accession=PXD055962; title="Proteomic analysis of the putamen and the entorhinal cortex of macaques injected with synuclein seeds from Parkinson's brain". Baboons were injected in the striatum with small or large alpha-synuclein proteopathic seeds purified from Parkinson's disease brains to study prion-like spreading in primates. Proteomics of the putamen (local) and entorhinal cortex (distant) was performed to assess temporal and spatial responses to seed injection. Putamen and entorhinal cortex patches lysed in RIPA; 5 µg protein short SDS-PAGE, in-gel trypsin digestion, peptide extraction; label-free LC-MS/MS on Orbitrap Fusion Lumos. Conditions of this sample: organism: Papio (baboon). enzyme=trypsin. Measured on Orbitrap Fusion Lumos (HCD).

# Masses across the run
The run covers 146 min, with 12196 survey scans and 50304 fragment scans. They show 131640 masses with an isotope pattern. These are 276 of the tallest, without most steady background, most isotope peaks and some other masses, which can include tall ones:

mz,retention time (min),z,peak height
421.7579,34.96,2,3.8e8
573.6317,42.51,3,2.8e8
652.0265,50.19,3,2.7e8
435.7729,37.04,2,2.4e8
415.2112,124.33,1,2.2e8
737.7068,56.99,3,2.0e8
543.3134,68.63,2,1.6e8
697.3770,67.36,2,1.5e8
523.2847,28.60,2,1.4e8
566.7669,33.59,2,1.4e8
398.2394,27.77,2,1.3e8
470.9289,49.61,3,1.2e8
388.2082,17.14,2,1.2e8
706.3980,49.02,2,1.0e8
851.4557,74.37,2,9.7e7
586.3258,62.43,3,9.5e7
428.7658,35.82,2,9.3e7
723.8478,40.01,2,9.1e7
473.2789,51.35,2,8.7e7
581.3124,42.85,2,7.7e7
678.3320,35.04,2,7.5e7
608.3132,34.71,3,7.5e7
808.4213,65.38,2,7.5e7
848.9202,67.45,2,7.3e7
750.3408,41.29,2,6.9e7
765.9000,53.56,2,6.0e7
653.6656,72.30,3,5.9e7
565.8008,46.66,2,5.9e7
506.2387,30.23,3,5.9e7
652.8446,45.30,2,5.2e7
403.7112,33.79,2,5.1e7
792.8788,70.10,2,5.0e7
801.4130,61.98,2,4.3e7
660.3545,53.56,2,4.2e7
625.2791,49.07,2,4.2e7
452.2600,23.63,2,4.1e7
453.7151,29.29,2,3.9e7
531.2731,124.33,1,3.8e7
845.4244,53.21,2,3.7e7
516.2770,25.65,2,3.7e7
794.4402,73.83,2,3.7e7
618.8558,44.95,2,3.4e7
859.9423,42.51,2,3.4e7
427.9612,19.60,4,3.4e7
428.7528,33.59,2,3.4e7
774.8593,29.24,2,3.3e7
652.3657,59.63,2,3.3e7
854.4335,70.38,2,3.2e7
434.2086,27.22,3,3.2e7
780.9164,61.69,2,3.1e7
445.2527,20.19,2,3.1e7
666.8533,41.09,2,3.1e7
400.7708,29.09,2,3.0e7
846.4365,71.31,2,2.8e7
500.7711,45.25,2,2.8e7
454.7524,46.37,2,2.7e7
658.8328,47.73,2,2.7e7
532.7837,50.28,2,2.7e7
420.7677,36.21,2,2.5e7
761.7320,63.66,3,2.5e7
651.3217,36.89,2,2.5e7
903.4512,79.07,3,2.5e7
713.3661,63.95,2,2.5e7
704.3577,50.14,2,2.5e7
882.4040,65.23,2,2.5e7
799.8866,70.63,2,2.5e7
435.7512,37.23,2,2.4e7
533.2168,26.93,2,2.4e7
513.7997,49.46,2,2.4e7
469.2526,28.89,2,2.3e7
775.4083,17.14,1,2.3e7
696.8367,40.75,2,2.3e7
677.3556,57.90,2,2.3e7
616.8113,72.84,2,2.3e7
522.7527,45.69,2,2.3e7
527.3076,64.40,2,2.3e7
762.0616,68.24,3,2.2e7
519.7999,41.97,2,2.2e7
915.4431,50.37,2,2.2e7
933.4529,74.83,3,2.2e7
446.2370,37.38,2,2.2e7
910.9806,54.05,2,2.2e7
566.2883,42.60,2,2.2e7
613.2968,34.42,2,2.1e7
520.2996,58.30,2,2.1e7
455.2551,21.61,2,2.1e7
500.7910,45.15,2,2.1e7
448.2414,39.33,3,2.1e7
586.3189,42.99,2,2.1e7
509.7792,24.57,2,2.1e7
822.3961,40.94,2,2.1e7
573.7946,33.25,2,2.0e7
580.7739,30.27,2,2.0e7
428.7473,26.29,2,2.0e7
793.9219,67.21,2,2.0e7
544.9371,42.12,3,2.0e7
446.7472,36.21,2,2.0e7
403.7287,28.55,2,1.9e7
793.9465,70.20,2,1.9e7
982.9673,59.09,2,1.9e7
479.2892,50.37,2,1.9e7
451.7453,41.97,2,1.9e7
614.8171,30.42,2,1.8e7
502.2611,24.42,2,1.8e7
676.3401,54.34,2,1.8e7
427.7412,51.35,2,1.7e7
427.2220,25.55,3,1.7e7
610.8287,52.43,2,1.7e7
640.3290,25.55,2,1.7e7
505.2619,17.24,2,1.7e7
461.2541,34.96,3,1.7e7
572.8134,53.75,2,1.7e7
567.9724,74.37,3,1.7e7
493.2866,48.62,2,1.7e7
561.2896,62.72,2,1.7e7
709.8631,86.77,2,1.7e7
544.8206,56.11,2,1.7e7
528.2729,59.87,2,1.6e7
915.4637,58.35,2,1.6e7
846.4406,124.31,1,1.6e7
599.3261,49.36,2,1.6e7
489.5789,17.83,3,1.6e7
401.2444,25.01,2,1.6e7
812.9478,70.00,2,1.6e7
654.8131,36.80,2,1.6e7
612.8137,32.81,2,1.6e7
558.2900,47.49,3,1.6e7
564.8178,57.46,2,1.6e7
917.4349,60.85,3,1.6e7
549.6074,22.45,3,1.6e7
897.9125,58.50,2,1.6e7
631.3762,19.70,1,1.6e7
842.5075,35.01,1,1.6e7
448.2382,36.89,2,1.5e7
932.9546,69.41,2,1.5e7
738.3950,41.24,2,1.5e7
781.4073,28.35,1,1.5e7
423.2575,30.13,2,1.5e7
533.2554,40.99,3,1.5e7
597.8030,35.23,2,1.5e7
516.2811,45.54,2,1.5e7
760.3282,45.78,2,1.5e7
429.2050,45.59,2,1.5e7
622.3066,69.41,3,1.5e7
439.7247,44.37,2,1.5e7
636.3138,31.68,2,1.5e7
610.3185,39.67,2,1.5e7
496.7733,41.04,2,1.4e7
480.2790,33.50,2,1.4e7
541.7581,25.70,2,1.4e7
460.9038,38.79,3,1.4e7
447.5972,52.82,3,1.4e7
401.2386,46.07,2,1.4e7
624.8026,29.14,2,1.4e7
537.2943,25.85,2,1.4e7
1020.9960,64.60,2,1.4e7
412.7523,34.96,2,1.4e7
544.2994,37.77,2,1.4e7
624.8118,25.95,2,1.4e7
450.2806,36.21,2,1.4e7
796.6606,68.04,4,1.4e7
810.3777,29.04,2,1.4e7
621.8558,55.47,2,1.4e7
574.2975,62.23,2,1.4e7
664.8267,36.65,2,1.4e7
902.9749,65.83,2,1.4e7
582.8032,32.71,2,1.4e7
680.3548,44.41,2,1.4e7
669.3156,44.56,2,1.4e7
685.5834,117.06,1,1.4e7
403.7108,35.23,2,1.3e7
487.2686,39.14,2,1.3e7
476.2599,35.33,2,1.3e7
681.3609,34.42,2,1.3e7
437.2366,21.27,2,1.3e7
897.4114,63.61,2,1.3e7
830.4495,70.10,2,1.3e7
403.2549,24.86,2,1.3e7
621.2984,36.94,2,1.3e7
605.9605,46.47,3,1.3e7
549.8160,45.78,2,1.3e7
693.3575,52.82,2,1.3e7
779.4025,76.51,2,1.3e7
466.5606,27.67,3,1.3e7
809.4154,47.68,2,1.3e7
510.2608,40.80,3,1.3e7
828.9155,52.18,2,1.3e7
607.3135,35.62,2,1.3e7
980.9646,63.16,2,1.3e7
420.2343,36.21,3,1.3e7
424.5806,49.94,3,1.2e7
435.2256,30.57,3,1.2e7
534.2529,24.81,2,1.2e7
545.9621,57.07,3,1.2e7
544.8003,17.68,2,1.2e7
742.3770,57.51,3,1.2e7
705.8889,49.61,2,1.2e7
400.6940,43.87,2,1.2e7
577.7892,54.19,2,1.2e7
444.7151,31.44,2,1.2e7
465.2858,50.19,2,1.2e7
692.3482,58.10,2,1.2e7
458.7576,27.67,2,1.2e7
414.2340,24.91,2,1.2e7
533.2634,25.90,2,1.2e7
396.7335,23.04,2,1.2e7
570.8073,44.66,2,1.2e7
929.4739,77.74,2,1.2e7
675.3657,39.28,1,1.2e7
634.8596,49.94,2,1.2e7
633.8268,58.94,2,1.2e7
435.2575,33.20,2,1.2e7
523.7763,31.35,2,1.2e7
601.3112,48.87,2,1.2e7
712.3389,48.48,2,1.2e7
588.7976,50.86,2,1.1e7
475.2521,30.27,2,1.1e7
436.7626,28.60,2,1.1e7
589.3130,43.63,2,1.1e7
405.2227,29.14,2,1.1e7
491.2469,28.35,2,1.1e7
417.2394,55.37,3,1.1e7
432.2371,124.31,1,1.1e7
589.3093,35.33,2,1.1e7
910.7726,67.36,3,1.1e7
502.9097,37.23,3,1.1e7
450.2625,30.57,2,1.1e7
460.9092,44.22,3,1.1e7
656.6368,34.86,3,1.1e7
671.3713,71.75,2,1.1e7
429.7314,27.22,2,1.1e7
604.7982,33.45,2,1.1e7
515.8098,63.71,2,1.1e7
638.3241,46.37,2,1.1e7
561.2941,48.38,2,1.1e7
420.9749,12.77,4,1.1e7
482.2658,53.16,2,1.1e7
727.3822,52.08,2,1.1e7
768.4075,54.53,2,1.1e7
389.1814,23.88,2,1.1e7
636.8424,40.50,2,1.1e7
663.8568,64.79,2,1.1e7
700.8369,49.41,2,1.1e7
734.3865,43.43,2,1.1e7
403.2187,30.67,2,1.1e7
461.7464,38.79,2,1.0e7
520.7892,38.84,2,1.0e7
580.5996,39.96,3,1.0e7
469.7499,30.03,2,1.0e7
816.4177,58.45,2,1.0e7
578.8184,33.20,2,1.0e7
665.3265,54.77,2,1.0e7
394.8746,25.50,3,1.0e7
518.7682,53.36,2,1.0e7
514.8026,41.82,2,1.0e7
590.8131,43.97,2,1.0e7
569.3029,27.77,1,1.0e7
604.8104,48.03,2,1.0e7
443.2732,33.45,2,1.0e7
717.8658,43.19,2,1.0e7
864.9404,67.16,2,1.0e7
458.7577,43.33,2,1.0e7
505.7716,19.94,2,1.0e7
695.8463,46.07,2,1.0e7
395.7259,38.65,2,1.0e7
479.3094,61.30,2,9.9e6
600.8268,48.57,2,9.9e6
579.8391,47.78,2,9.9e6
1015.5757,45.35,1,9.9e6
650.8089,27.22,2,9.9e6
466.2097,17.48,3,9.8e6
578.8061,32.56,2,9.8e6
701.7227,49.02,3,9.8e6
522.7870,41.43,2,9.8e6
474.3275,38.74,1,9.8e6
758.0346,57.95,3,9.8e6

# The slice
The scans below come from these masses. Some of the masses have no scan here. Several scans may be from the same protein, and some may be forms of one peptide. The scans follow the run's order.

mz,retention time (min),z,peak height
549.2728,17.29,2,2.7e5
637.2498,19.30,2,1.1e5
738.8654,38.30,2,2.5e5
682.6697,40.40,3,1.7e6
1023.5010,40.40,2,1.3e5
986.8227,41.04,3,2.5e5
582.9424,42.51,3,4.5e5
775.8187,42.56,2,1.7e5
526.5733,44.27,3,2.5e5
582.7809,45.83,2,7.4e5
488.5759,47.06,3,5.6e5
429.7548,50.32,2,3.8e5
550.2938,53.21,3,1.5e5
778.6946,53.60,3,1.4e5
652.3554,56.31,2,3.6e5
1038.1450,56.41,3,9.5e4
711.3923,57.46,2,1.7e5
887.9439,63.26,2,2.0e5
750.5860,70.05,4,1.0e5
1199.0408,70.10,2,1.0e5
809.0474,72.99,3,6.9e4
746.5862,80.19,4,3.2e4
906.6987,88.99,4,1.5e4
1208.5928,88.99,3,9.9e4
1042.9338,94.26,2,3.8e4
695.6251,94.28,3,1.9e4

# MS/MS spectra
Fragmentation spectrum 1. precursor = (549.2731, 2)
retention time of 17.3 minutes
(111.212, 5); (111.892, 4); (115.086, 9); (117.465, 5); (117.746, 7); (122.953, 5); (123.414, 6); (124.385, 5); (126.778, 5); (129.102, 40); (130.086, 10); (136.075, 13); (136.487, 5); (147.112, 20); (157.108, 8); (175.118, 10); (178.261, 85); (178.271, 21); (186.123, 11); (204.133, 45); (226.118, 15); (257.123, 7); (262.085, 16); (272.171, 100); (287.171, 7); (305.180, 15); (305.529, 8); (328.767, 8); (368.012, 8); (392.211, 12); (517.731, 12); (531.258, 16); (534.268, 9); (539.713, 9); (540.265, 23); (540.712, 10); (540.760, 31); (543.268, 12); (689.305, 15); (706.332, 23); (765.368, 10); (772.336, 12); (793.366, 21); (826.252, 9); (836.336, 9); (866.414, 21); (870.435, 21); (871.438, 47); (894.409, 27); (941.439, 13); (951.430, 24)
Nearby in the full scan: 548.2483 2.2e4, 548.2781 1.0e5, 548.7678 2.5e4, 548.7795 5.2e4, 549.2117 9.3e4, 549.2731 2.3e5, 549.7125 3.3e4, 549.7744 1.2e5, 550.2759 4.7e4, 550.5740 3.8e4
Proposed peptide: RPASMYSTGK
ID confidence: 99%
Peak assignments: 147.112 [y1] | 204.133 [y2] | 305.180 [y3] | 392.211 [y4] | 941.439 [y9] | 543.268 [b5] | 706.332 [b6] | 793.366 [b7] | 894.409 [b8] | 951.430 [b9] | 129.102 [y1-H2O] | 130.086 [y1-NH3] | 186.123 [y2-H2O] | 287.171 [y3-H2O] | 689.305 [b6-NH3] | 765.368 [a7] | 866.414 [a8] | 540.265 [precursor-H2O²⁺] | 540.760 [precursor-NH3²⁺] | 136.075 [Y immonium]

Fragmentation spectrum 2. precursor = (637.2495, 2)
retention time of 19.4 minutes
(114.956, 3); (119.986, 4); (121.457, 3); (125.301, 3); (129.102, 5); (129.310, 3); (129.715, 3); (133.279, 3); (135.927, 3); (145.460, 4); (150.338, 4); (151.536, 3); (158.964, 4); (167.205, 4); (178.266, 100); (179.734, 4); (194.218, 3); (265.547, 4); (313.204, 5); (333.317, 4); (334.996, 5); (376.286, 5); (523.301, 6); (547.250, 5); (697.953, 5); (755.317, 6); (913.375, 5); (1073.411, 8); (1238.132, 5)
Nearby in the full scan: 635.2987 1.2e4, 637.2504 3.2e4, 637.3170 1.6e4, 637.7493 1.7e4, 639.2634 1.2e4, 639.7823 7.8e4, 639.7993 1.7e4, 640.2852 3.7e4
Proposed peptide: AEC[Carbamidomethyl]SAEQC[Carbamidomethyl]YR
ID confidence: 90%
Peak assignments: 755.317 [y5] | 913.375 [y7] | 1073.411 [y8]

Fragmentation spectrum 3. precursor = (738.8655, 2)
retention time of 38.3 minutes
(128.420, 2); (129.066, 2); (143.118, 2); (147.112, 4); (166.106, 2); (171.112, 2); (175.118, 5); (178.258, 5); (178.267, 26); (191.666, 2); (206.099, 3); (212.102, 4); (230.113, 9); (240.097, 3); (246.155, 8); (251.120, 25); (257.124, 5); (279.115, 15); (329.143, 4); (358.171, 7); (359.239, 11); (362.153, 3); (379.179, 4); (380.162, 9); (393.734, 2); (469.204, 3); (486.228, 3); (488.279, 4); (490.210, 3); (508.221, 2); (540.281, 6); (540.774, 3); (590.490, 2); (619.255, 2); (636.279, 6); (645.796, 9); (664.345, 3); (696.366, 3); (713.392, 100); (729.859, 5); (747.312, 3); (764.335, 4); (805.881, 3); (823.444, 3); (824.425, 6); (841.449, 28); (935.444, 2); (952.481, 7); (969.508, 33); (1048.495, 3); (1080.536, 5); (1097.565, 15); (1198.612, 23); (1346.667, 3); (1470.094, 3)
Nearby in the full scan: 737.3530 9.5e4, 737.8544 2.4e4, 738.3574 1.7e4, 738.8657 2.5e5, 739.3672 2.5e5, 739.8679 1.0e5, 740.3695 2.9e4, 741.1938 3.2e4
Proposed peptide: MFTQQQPQELAR
ID confidence: 99%
Peak assignments: 175.118 [y1] | 246.155 [y2] | 359.239 [y3] | 488.279 [y4] | 713.392 [y6] | 841.449 [y7] | 969.508 [y8] | 1097.565 [y9] | 1198.612 [y10] | 279.115 [b2] | 380.162 [b3] | 508.221 [b4] | 636.279 [b5] | 764.335 [b6] | 696.366 [y6-NH3] | 823.444 [y7-H2O] | 824.425 [y7-NH3] | 952.481 [y8-NH3] | 1080.536 [y9-NH3] | 540.281 [y9-H2O²⁺] | 540.774 [y9-NH3²⁺] | 664.345 [y11-H2O²⁺] | 362.153 [b3-H2O] | 490.210 [b4-H2O] | 619.255 [b5-NH3] | 747.312 [b6-NH3] | 251.120 [a2] | 729.859 [precursor-H2O²⁺] | 212.102 [int. TQ-H2O] | 230.113 [int. TQ] | 257.124 [int. QQ] | 358.171 [int. TQQ] | 486.228 [int. TQQQ]

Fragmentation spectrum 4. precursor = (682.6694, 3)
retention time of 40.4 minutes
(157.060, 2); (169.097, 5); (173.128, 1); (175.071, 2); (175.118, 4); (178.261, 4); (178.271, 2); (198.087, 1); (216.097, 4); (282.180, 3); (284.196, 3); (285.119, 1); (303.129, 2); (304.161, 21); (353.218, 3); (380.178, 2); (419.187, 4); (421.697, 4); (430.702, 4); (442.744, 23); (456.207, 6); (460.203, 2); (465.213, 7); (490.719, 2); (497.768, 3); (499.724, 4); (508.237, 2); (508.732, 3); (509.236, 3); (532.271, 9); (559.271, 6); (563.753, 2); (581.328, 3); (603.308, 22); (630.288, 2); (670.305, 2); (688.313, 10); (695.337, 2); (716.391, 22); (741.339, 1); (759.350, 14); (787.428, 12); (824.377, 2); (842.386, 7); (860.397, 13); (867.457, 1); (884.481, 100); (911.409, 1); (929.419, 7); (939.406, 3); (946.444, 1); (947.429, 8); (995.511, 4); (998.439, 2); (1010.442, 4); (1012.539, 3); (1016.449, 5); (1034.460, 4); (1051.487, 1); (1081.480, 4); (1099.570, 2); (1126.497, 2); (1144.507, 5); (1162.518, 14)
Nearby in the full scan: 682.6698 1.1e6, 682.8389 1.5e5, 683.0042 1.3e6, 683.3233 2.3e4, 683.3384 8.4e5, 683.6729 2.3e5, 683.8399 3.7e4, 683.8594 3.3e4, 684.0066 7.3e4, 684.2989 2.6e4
Proposed peptide: KTDDVEATSSQPALALDER
ID confidence: 99%
Peak assignments: 175.118 [y1] | 304.161 [y2] | 419.187 [y3] | 532.271 [y4] | 603.308 [y5] | 716.391 [y6] | 787.428 [y7] | 884.481 [y8] | 442.744 [y8²⁺] | 1012.539 [y9] | 1099.570 [y10] | 460.203 [b4] | 559.271 [b5] | 688.313 [b6] | 759.350 [b7] | 380.178 [b7²⁺] | 860.397 [b8] | 430.702 [b8²⁺] | 947.429 [b9] | 1034.460 [b10] | 1162.518 [b11] | 630.288 [b12²⁺] | 867.457 [y8-NH3] | 995.511 [y9-NH3] | 497.768 [y9-H2O²⁺] | 670.305 [b6-H2O] | 741.339 [b7-H2O] | 842.386 [b8-H2O] | 421.697 [b8-H2O²⁺] | 929.419 [b9-H2O] | 465.213 [b9-H2O²⁺] | 1016.449 [b10-H2O] | 508.732 [b10-H2O²⁺] | 1144.507 [b11-H2O] | 157.060 [int. SS-H2O] | 169.097 [int. PA] | 175.071 [int. SS] | 198.087 [int. SQ-H2O] | 216.097 [int. SQ] | 282.180 [int. PAL] | 285.119 [int. SSQ-H2O] | 303.129 [int. SSQ] | 353.218 [int. PALA] | 581.328 [int. PALALD]
Likely also present: GILAADESVGSM[Oxidation]AK, 2+, precursor 682.84. Ions: 284.196 [b3] | 509.236 [y5] | 695.337 [y7] | 824.377 [y8] | 939.406 [y9] | 1010.442 [y10] | 1081.480 [y11]

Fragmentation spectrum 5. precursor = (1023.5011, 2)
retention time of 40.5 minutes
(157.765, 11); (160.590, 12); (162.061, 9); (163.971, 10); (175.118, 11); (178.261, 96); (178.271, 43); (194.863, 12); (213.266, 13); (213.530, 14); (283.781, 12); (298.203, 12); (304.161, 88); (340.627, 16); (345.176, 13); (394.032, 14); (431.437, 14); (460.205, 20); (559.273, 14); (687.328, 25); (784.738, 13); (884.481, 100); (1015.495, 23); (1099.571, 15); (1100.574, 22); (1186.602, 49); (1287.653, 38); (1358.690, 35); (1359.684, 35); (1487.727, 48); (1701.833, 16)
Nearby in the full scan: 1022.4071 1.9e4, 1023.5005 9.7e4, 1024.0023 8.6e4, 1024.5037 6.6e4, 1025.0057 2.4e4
Same neutral mass as scan 4, at another charge and at about the same time. Recurring here: that scan's b4, b5, y1, y2, y8 and y10.
Proposed peptide: KTDDVEATSSQPALALDER
ID confidence: 99%
Peak assignments: 175.118 [y1] | 304.161 [y2] | 884.481 [y8] | 1099.571 [y10] | 1186.602 [y11] | 1287.653 [y12] | 1358.690 [y13] | 1487.727 [y14] | 1701.833 [y16] | 345.176 [b3] | 460.205 [b4] | 559.273 [b5] | 1359.684 [y13 13C]

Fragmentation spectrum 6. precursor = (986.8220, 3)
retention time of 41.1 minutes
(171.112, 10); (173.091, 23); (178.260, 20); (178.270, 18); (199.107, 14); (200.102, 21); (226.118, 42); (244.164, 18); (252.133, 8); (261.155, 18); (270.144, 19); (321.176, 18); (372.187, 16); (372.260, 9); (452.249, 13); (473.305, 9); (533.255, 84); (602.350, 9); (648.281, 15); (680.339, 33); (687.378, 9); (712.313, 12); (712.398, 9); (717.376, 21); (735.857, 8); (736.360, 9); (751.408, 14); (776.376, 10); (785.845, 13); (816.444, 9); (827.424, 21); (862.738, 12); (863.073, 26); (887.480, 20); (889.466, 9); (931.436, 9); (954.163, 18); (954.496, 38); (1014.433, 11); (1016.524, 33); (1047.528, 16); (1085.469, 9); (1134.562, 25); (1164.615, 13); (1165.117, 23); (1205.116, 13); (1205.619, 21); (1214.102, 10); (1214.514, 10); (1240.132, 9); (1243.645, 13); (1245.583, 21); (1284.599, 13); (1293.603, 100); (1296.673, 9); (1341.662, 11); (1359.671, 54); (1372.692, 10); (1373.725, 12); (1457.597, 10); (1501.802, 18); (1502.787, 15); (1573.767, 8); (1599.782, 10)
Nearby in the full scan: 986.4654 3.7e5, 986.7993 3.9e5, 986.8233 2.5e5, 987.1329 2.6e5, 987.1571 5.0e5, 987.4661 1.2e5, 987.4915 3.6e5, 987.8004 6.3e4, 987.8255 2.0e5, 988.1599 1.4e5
Proposed peptide: unassigned

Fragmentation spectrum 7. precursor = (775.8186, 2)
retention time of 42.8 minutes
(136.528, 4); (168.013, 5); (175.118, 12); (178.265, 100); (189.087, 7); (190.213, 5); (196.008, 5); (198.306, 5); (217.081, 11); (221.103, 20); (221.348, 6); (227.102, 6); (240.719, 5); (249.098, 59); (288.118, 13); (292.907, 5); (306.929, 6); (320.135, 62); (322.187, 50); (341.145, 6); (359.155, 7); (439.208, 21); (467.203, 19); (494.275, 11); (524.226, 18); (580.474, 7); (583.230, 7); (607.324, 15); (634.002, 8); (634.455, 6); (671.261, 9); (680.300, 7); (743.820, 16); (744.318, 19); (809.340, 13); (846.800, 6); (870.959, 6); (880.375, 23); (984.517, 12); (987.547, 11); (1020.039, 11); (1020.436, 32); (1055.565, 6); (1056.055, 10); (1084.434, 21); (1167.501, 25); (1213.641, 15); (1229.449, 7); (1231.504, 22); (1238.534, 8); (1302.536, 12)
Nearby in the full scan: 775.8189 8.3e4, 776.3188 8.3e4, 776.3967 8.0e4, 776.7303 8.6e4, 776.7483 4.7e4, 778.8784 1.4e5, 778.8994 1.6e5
Proposed peptide: [Gln->pyro-Glu]-QHAFGM[Oxidation]AENEDFR
ID confidence: 99%
Peak assignments: 175.118 [y1] | 322.187 [y2] | 680.300 [y5] | 809.340 [y6] | 880.375 [y7] | 1084.434 [y9] | 1231.504 [y10] | 1302.536 [y11] | 249.098 [b2] | 320.135 [b3] | 467.203 [b4] | 524.226 [b5] | 671.261 [b6] | 1229.449 [b11] | 1020.436 [y9-CH4SO] | 1167.501 [y10-CH4SO] | 1238.534 [y11-CH4SO] | 221.103 [a2] | 439.208 [a4] | 743.820 [precursor-CH4SO²⁺] | 744.318 [precursor-CH4SO²⁺ 13C]

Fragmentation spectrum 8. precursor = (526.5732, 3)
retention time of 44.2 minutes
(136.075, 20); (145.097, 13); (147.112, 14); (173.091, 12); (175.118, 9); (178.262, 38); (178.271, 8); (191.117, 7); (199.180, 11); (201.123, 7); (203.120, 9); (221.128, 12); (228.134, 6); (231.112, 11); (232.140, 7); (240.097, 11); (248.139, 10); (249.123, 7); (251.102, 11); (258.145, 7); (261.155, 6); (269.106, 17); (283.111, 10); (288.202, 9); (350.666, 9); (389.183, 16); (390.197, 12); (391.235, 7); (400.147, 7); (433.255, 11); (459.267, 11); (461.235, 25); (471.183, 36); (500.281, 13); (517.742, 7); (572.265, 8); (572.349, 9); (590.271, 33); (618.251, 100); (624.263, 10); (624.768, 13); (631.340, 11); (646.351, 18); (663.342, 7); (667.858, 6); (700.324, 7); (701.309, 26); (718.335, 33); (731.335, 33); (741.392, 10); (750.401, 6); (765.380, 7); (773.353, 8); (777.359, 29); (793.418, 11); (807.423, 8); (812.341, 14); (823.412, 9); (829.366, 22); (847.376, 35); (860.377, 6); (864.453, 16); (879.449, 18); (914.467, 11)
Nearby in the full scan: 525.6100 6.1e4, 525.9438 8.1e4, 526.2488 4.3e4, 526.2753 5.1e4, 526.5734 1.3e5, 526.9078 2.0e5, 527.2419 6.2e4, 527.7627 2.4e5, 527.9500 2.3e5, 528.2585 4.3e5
Proposed peptide: HMMAFIEQEANEK
ID confidence: 99%
Peak assignments: 147.112 [y1] | 390.197 [y3] | 461.235 [y4] | 590.271 [y5] | 718.335 [y6] | 847.376 [y7] | 269.106 [b2] | 400.147 [b3] | 471.183 [b4] | 618.251 [b5] | 731.335 [b6] | 860.377 [b7] | 258.145 [y2-H2O] | 572.265 [y5-H2O] | 700.324 [y6-H2O] | 701.309 [y6-NH3] | 350.666 [y6-H2O²⁺] | 829.366 [y7-H2O]

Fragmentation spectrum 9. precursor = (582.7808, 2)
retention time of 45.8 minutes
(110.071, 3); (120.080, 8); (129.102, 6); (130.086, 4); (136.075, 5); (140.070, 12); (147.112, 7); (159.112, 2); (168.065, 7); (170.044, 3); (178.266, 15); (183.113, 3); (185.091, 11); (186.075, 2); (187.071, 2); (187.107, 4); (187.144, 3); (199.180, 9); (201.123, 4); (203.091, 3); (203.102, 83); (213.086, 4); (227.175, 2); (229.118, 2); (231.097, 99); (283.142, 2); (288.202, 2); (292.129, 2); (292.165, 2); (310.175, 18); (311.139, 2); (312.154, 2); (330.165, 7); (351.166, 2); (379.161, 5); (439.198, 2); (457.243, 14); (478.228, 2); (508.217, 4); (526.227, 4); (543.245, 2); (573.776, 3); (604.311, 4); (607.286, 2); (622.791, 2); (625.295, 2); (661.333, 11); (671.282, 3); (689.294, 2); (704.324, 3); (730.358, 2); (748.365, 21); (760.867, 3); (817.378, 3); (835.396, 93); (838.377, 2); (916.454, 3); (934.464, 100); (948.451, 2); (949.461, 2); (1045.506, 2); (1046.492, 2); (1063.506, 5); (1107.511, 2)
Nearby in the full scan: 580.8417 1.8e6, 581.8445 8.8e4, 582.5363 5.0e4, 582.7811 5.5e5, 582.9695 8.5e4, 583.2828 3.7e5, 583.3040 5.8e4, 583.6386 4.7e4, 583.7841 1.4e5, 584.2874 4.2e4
Proposed peptide: TEVSSGFFYK
ID confidence: 99%
Peak assignments: 147.112 [y1] | 310.175 [y2] | 457.243 [y3] | 604.311 [y4] | 661.333 [y5] | 748.365 [y6] | 835.396 [y7] | 934.464 [y8] | 1063.506 [y9] | 231.097 [b2] | 330.165 [b3] | 129.102 [y1-H2O] | 130.086 [y1-NH3] | 292.165 [y2-H2O] | 730.358 [y6-H2O] | 817.378 [y7-H2O] | 916.454 [y8-H2O] | 1045.506 [y9-H2O] | 213.086 [b2-H2O] | 312.154 [b3-H2O] | 543.245 [b6-H2O] | 203.102 [a2] | 573.776 [precursor-H2O²⁺] | 159.112 [int. VS-CO] | 187.107 [int. VS] | 201.123 [int. EV-CO] | 229.118 [int. EV] | 283.142 [int. FY-CO] | 292.129 [int. SGF] | 311.139 [int. FY] | 379.161 [int. SSGF] | 439.198 [int. SGFF] | 120.080 [F immonium] | 136.075 [Y immonium]

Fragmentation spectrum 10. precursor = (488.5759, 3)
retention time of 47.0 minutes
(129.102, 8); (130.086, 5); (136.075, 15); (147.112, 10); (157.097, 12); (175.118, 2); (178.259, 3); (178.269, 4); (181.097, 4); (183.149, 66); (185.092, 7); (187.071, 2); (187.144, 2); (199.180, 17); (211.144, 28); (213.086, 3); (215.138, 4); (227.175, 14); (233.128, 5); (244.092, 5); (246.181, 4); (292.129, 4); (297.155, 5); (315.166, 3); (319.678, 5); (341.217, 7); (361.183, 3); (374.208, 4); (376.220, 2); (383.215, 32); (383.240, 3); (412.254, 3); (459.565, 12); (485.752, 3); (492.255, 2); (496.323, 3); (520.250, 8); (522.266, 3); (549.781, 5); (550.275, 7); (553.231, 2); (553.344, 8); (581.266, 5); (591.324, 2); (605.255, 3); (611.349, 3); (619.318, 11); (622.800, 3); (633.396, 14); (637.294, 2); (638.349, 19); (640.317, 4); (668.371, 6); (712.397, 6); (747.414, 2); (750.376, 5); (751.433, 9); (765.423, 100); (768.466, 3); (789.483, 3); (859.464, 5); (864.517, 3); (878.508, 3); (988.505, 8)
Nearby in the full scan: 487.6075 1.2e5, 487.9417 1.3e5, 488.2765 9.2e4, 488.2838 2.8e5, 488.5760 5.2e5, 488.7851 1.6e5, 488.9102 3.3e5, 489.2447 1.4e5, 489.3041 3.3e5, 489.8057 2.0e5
Proposed peptide: SPYQEFTDHLVK
ID confidence: 99%
Peak assignments: 147.112 [y1] | 246.181 [y2] | 496.323 [y4] | 611.349 [y5] | 712.397 [y6] | 859.464 [y7] | 988.505 [y8] | 640.317 [y10²⁺] | 459.565 [y11³⁺] | 185.092 [b2] | 605.255 [b5] | 553.231 [b9²⁺] | 129.102 [y1-H2O] | 130.086 [y1-NH3] | 485.752 [y8-H2O²⁺] | 549.781 [y9-H2O²⁺] | 550.275 [y9-NH3²⁺] | 157.097 [a2] | 136.075 [Y immonium]

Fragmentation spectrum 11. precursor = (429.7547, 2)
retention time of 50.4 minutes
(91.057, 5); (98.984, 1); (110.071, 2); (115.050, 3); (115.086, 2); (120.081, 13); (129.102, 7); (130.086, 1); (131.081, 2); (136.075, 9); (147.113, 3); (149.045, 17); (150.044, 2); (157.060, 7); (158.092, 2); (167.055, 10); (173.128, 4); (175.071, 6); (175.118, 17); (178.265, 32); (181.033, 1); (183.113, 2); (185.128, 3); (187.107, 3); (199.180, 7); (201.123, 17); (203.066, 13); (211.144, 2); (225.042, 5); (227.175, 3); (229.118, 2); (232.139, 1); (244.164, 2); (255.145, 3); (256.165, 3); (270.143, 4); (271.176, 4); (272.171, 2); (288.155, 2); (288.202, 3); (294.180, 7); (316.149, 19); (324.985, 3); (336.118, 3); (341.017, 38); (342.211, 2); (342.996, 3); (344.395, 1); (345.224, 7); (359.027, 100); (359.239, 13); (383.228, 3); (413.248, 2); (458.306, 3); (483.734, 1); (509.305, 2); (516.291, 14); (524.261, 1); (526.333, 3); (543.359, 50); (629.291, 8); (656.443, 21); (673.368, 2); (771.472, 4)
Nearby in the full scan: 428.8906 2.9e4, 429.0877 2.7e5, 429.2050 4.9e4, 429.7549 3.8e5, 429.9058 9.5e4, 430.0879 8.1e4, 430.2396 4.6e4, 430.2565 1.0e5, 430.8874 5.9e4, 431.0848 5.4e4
Proposed peptide: SDLLAAIR
ID confidence: 99%
Peak assignments: 175.118 [y1] | 288.202 [y2] | 359.239 [y3] | 543.359 [y5] | 656.443 [y6] | 771.472 [y7] | 203.066 [b2] | 316.149 [b3] | 158.092 [y1-NH3] | 271.176 [y2-NH3] | 342.211 [y3-NH3] | 413.248 [y4-NH3] | 526.333 [y5-NH3] | 175.071 [a2] | 288.155 [a3] | 256.165 [int. LAA]

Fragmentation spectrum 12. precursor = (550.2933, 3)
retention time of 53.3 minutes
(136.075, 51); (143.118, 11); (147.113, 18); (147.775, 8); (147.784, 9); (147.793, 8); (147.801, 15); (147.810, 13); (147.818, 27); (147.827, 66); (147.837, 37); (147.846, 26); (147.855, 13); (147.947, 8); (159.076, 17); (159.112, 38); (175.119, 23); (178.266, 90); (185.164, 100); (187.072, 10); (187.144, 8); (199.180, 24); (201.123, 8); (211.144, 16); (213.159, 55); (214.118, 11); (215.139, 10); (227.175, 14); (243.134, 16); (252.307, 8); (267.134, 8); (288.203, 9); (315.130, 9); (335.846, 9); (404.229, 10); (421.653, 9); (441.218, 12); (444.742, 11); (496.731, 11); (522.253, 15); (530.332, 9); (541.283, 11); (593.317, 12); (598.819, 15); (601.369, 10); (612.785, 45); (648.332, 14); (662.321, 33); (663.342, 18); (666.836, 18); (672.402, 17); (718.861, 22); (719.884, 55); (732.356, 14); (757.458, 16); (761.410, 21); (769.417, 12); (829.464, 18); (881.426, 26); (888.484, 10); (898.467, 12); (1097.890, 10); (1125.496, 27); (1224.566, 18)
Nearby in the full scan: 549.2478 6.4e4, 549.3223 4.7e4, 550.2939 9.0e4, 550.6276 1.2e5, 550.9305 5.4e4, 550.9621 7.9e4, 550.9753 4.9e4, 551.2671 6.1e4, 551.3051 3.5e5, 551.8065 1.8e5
Proposed peptide: VLLVVDEPH[Carbamidomethyl]ADWAK
ID confidence: 60%
Competing matches: VLLVVDEPHAD[Carbamidomethyl]WAK [10%]
Positional isomers that this scan does not fully resolve.
Peak assignments (best match): 147.113 [y1] | 404.229 [y3] | 881.426 [y7] | 441.218 [y7²⁺] | 1125.496 [y9] | 1224.566 [y10] | 612.785 [y10²⁺] | 662.321 [y11²⁺] | 718.861 [y12²⁺] | 213.159 [b2] | 201.123 [y2-NH3] | 496.731 [y8-H2O²⁺] | 185.164 [a2]

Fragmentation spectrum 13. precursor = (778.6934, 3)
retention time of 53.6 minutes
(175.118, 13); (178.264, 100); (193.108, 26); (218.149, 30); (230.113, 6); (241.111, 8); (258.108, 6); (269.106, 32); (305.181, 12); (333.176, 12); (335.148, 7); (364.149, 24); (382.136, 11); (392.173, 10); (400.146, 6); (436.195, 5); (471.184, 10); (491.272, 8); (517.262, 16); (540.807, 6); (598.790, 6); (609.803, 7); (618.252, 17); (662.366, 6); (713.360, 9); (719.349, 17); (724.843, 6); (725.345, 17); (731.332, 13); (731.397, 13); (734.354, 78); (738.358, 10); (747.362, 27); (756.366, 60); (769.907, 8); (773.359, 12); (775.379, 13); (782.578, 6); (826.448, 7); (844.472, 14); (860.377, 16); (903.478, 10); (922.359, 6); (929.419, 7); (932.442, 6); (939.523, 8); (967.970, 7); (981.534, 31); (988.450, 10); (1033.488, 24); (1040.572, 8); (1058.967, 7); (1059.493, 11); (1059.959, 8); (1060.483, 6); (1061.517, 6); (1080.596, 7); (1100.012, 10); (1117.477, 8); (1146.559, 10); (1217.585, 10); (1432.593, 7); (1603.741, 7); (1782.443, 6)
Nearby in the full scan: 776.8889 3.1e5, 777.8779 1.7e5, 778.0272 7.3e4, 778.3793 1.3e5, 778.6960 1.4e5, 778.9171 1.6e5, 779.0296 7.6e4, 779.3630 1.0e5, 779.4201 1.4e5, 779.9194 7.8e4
Against scan 8, this peptide measures about 756.36 Da heavier. Shared peaks include scan 8's b2, b3, b4, b5, b6 and b7. Shifted by that mass: that scan's y1 to 903.478 (y8 here), y3 to 1146.559 (y10 here), y7 to 1603.741 (y14 here).
Proposed peptide: HMMAFIEQEANEKAEEIDAK
ID confidence: 99%
Peak assignments: 218.149 [y2] | 333.176 [y3] | 775.379 [y7] | 903.478 [y8] | 1146.559 [y10] | 1603.741 [y14] | 932.442 [y16²⁺] | 967.970 [y17²⁺] | 1033.488 [y18²⁺] | 269.106 [b2] | 400.146 [b3] | 471.184 [b4] | 618.252 [b5] | 731.332 [b6] | 860.377 [b7] | 1117.477 [b9] | 1058.967 [b18²⁺] | 382.136 [b3-H2O] | 241.111 [a2]

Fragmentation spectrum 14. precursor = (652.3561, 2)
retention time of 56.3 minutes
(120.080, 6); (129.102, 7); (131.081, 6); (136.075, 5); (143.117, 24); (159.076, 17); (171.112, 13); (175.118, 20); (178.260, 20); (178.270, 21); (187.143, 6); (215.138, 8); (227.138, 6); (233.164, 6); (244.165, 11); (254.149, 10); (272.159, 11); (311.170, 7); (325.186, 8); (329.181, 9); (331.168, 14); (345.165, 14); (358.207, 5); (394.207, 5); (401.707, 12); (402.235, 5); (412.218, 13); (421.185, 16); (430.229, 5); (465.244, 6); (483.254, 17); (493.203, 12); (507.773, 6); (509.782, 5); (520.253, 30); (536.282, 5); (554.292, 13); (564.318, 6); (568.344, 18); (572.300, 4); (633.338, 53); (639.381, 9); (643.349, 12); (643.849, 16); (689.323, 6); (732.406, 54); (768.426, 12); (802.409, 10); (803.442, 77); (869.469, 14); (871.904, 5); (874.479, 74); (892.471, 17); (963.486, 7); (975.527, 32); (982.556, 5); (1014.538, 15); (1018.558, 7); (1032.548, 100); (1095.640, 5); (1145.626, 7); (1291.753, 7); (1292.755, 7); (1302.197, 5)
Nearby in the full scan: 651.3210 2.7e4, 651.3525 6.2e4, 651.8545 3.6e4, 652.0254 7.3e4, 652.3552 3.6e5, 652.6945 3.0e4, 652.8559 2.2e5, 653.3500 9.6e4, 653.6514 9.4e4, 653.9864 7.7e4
Proposed peptide: TGLGTAAVIVMDR
ID confidence: 99%
Peak assignments: 175.118 [y1] | 421.185 [y3] | 520.253 [y4] | 633.338 [y5] | 732.406 [y6] | 803.442 [y7] | 874.479 [y8] | 975.527 [y9] | 1032.548 [y10] | 1145.626 [y11] | 159.076 [b2] | 272.159 [b3] | 329.181 [b4] | 430.229 [b5] | 572.300 [b7] | 1014.538 [y10-H2O] | 507.773 [y10-H2O²⁺] | 564.318 [y11-H2O²⁺] | 254.149 [b3-H2O] | 311.170 [b4-H2O] | 412.218 [b5-H2O] | 483.254 [b6-H2O] | 554.292 [b7-H2O] | 131.081 [a2] | 244.165 [a3] | 402.235 [a5] | 643.349 [precursor-H2O²⁺] | 143.117 [int. GL-CO] | 171.112 [int. GL] | 643.849 [precursor-H2O²⁺ 13C]

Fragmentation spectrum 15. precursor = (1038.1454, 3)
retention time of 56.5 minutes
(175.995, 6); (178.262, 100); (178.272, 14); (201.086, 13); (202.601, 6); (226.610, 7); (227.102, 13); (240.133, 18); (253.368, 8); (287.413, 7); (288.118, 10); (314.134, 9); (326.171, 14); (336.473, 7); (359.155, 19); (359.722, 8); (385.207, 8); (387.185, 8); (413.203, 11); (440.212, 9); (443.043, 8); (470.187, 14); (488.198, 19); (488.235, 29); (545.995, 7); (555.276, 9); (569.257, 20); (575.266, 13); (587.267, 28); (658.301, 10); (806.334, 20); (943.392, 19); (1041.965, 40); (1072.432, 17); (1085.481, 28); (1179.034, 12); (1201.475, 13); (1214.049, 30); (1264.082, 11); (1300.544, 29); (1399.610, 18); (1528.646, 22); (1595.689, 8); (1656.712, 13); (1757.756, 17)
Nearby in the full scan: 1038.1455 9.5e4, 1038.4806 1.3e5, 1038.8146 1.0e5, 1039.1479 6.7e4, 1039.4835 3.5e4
Proposed peptide: VSAEAEVASVSPEVTQEVVEEHC[Carbamidomethyl]ASPEDK
ID confidence: 99%
Peak assignments: 488.235 [y4] | 575.266 [y5] | 806.334 [y7] | 943.392 [y8] | 1072.432 [y9] | 1201.475 [y10] | 1300.544 [y11] | 1399.610 [y12] | 1528.646 [y13] | 1656.712 [y14] | 1757.756 [y15] | 1041.965 [y18²⁺] | 1085.481 [y19²⁺] | 1214.049 [y22²⁺] | 387.185 [b4] | 587.267 [b6] | 240.133 [b3-H2O] | 440.212 [b5-H2O] | 569.257 [b6-H2O] | 201.086 [int. AE] | 227.102 [int. PE] | 288.118 [int. SAE] | 314.134 [int. SPE] | 326.171 [int. PEV] | 359.155 [int. TQE] | 413.203 [int. VSPE] | 555.276 [int. PEVTQ]

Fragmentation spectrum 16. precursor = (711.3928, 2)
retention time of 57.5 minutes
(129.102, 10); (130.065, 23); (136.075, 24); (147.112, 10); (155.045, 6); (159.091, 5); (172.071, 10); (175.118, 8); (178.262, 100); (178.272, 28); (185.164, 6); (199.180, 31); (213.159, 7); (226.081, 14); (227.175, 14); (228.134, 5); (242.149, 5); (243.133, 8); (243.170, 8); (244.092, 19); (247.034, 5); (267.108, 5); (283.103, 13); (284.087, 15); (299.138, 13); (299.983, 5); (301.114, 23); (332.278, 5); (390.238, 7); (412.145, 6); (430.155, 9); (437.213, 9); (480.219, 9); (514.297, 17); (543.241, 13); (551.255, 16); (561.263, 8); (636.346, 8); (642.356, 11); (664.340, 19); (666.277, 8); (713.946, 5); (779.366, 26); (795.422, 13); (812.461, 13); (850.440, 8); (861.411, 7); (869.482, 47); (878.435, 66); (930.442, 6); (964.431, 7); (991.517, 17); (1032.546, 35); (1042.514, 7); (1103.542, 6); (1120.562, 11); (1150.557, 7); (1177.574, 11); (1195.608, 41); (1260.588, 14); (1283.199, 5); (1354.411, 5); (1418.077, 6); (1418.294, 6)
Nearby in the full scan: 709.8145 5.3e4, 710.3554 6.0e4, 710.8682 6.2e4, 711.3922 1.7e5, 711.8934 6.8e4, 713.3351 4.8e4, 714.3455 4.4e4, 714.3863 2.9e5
Proposed peptide: LIYYGGIQPEIR
ID confidence: 99%
Peak assignments: 175.118 [y1] | 514.297 [y4] | 642.356 [y5] | 812.461 [y7] | 869.482 [y8] | 1032.546 [y9] | 1195.608 [y10] | 227.175 [b2] | 390.238 [b3] | 199.180 [a2] | 228.134 [int. GGI] | 136.075 [Y immonium]

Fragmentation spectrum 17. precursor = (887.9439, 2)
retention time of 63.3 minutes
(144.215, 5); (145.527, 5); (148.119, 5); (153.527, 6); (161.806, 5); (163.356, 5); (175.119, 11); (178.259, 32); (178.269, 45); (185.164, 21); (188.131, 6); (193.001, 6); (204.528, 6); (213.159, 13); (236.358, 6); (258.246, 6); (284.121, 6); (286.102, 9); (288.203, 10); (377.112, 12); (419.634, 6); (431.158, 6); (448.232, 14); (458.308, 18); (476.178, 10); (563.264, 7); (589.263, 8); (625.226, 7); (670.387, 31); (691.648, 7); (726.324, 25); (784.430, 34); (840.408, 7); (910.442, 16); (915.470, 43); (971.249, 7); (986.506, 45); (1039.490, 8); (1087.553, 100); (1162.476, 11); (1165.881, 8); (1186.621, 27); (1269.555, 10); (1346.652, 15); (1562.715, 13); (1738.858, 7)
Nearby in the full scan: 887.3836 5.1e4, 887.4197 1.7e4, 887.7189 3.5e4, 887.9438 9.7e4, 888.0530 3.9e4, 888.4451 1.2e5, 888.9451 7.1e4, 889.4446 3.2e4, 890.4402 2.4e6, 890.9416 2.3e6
Proposed peptide: LVTDC[Carbamidomethyl]VTAMNPDAVLR
ID confidence: 99%
Peak assignments: 175.119 [y1] | 288.203 [y2] | 458.308 [y4] | 670.387 [y6] | 784.430 [y7] | 915.470 [y8] | 986.506 [y9] | 1087.553 [y10] | 1186.621 [y11] | 1346.652 [y12] | 1562.715 [y14] | 213.159 [b2] | 589.263 [b5] | 185.164 [a2] | 284.121 [int. PDA] | 377.112 [int. TDC[Carbamidomethyl]] | 476.178 [int. VTDC[Carbamidomethyl]]

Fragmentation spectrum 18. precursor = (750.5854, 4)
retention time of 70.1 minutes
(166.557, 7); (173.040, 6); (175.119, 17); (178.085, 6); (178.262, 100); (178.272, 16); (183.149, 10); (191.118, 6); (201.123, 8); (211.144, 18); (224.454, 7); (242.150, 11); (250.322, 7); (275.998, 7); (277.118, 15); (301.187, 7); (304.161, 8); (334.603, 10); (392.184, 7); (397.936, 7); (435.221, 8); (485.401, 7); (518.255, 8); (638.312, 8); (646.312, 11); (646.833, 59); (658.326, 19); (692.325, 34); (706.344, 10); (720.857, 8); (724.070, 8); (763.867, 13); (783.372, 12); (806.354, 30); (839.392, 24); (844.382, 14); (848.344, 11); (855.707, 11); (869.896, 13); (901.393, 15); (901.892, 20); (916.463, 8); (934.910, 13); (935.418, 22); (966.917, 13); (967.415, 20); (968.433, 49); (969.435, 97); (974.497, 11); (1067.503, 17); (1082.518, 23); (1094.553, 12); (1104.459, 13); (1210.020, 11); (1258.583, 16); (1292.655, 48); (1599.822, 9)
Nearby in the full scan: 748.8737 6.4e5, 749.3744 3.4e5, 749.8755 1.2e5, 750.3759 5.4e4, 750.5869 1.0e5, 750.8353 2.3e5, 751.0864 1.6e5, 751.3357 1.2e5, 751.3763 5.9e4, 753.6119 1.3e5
Proposed peptide: DGKDYIFEVMDC[Carbamidomethyl]SM[Oxidation]PLIGEHQVEDR
ID confidence: 98%
Peak assignments: 175.119 [y1] | 518.255 [y4] | 646.312 [y5] | 783.372 [y6] | 969.435 [y8] | 1082.518 [y9] | 1292.655 [y11] | 646.833 [y11²⁺] | 763.867 [y13²⁺] | 901.393 [y15²⁺] | 966.917 [y16²⁺] | 692.325 [b6] | 839.392 [b7] | 968.433 [b8] | 1067.503 [b9] | 638.312 [y11-NH3²⁺] | 934.910 [y16-CH4SO²⁺] | 183.149 [int. PL-CO] | 211.144 [int. PL] | 277.118 [int. FE] | 392.184 [int. DYI] | 901.892 [y15²⁺ 13C] | 935.418 [y16-CH4SO²⁺ 13C] | 967.415 [y16²⁺ 13C]

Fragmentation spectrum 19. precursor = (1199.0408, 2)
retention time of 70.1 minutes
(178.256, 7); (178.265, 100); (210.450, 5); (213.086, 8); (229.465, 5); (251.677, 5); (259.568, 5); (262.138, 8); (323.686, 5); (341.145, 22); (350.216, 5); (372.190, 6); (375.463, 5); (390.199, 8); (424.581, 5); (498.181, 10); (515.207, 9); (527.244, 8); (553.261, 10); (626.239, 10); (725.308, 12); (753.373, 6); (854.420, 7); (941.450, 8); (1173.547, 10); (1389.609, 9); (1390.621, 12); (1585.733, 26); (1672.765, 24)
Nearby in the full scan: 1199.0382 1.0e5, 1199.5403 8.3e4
Proposed peptide: [Gln->pyro-Glu]-QSSPDQVSPVSEMTSTSLYQDK
ID confidence: 99%
Peak assignments: 262.138 [y2] | 390.199 [y3] | 553.261 [y4] | 753.373 [y6] | 854.420 [y7] | 941.450 [y8] | 1173.547 [y10] | 1389.609 [y12] | 1585.733 [y14] | 1672.765 [y15] | 498.181 [b5] | 626.239 [b6] | 725.308 [b7] | 372.190 [y3-H2O] | 213.086 [int. PD] | 341.145 [int. PDQ] | 527.244 [int. PDQVS] | 1390.621 [y12 13C]

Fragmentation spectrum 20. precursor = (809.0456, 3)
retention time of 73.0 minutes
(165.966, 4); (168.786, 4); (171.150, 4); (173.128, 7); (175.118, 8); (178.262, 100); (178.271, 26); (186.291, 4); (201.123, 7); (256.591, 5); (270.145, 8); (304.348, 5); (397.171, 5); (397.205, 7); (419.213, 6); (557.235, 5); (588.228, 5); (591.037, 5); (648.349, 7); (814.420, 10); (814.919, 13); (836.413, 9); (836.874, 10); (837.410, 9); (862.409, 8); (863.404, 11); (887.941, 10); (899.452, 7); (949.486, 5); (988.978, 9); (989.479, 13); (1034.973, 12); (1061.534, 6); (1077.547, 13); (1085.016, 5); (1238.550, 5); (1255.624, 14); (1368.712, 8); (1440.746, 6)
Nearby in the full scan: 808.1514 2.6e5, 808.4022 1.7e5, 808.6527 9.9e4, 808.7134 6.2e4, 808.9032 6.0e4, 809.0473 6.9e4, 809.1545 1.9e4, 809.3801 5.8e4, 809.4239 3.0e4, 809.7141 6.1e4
Proposed peptide: LSSC[Carbamidomethyl]DSFTSAINELNHC[Carbamidomethyl]LSLR via the M+1 peak
ID confidence: 90%
Peak assignments: 175.118 [y1] | 648.349 [y5] | 899.452 [y7] | 1255.624 [y10] | 1368.712 [y11] | 814.420 [y14²⁺] | 887.941 [y15²⁺] | 988.978 [y17²⁺] | 201.123 [b2] | 270.145 [b3-H2O] | 173.128 [a2] | 814.919 [y14²⁺ 13C] | 989.479 [y17²⁺ 13C]

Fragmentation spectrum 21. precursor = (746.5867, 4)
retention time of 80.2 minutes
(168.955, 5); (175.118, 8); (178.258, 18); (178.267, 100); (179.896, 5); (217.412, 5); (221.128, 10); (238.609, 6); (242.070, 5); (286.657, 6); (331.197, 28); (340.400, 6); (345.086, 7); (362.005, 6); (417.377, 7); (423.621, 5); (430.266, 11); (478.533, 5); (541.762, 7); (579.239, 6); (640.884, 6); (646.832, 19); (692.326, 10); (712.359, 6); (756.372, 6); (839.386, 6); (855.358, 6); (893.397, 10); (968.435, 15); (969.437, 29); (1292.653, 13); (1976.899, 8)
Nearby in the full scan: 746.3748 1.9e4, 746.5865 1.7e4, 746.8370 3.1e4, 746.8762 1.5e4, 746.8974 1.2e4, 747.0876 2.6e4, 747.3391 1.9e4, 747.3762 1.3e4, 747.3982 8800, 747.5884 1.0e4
Compared with scan 18, the neutral mass is about 15.99 Da lighter. The peaks in common include scan 18's b6, b7, b8, y1, y8, y11 and y11²⁺. Moved by the same mass, divided by the ion's charge: that scan's y15²⁺ to 893.397.
Proposed peptide: DGKDYIFEVMDC[Carbamidomethyl]SMPLIGEHQVEDR
ID confidence: 90%
Peak assignments: 175.118 [y1] | 969.437 [y8] | 541.762 [y9²⁺] | 1292.653 [y11] | 646.832 [y11²⁺] | 712.359 [y12²⁺] | 893.397 [y15²⁺] | 579.239 [b5] | 692.326 [b6] | 839.386 [b7] | 968.435 [b8]

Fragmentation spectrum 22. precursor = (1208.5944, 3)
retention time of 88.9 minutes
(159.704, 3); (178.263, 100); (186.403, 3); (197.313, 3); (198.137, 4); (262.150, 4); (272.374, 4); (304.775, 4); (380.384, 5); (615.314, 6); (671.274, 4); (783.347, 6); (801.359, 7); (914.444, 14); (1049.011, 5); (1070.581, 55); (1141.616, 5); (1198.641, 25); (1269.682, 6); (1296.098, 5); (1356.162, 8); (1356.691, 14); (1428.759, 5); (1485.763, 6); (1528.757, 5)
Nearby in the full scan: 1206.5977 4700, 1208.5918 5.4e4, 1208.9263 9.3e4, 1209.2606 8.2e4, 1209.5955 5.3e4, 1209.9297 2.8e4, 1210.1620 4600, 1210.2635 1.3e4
Proposed peptide: EGSLGDELLPLGFAEPEQQEGASAGAPSPTLELASR
ID confidence: 90%
Peak assignments: 262.150 [y2] | 1070.581 [y10] | 1141.616 [y11] | 1198.641 [y12] | 1269.682 [y13] | 1356.691 [y14] | 801.359 [b8] | 914.444 [b9] | 1528.757 [b15] | 783.347 [b8-H2O] | 615.314 [int. PLGFAE]

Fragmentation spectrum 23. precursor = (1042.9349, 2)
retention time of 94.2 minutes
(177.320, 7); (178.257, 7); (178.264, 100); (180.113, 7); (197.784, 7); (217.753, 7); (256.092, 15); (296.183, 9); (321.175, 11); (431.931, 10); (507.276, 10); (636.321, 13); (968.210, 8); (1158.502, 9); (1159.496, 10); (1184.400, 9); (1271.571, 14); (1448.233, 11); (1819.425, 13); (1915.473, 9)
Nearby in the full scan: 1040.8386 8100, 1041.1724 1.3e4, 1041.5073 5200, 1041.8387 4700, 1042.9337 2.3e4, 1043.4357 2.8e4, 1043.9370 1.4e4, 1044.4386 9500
Proposed peptide: GSEYDDFLDEFMESVSSK
ID confidence: 90%
Peak assignments: 321.175 [y3] | 507.276 [y5] | 636.321 [y6] | 1158.502 [y10] | 1271.571 [y11] | 256.092 [b3-H2O] | 1159.496 [y10 13C]

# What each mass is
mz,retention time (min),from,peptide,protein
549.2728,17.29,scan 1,RPASMYSTGK,TRIM2
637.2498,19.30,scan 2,AEC[Carbamidomethyl]SAEQC[Carbamidomethyl]YR,ME1
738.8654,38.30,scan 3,MFTQQQPQELAR,KCTD12
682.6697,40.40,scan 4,KTDDVEATSSQPALALDER,MAP1B
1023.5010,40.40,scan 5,KTDDVEATSSQPALALDER,MAP1B
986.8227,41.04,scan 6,not assigned,-
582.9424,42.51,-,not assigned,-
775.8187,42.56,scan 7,[Gln->pyro-Glu]-QHAFGM[Oxidation]AENEDFR,SYN2
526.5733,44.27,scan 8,HMMAFIEQEANEK,a variant or close relative of ATPase H+ transporting V1 subunit E1 (A0A2I3MJP8)
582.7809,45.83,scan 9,TEVSSGFFYK,CCT6A
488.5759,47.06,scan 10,SPYQEFTDHLVK,Small ribosomal subunit protein uS5 (A0A2I3MCV7)
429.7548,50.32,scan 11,SDLLAAIR,WASF3
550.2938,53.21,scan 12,VLLVVDEPH[Carbamidomethyl]ADWAK (uncertain),"SYN2, if the peptide is right"
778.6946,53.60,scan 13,HMMAFIEQEANEKAEEIDAK,a variant or close relative of ATPase H+ transporting V1 subunit E1 (A0A2I3MJP8)
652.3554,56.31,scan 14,TGLGTAAVIVMDR,NDUFV1
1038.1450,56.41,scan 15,VSAEAEVASVSPEVTQEVVEEHC[Carbamidomethyl]ASPEDK,MAP1B
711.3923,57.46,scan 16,LIYYGGIQPEIR,SGSM1
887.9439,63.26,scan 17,LVTDC[Carbamidomethyl]VTAMNPDAVLR,BPNT1
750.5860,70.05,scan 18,DGKDYIFEVMDC[Carbamidomethyl]SM[Oxidation]PLIGEHQVEDR,SYN2
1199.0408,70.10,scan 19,[Gln->pyro-Glu]-QSSPDQVSPVSEMTSTSLYQDK,MAP1B
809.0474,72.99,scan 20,LSSC[Carbamidomethyl]DSFTSAINELNHC[Carbamidomethyl]LSLR via the M+1 peak,EPRS1
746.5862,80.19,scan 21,DGKDYIFEVMDC[Carbamidomethyl]SMPLIGEHQVEDR,SYN2
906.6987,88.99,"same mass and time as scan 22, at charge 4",EGSLGDELLPLGFAEPEQQEGASAGAPSPTLELASR,KCTD12
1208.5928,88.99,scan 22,EGSLGDELLPLGFAEPEQQEGASAGAPSPTLELASR,KCTD12
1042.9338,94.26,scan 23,GSEYDDFLDEFMESVSSK,ME1
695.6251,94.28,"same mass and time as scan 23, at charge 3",GSEYDDFLDEFMESVSSK,ME1

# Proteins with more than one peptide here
- Scans 2 and 23: 2 peptides of Malic enzyme (ME1, A0A096NUI3, Papio anubis). These scans cover residues 218-235 and 413-422 of its 572 residues.
- Scans 3 and 22: 2 peptides of Potassium channel tetramerization domain containing 12 (KCTD12, A0A8I5NFX5, Papio anubis). These scans cover residues 63-74 and 149-184 of its 319 residues.
- Scans 4, 5, 15 and 19: 3 peptides of Microtubule associated protein 1B (MAP1B, A0A096NBM8, Papio anubis). These scans cover residues 1404-1432, 1552-1573 and 1593-1611 of its 2584 residues.
- Scans 7, 18 and 21: 2 peptides of Synapsin-2 (SYN2, A0A096MUZ6, Papio anubis). These scans cover residues 189-201 and 381-405 of its 584 residues. Scan 12 may belong here too.
- Scans 8 and 13: 2 peptides of ATPase H+ transporting V1 subunit E1 (A0A2I3MJP8, Papio anubis) or of its close relatives.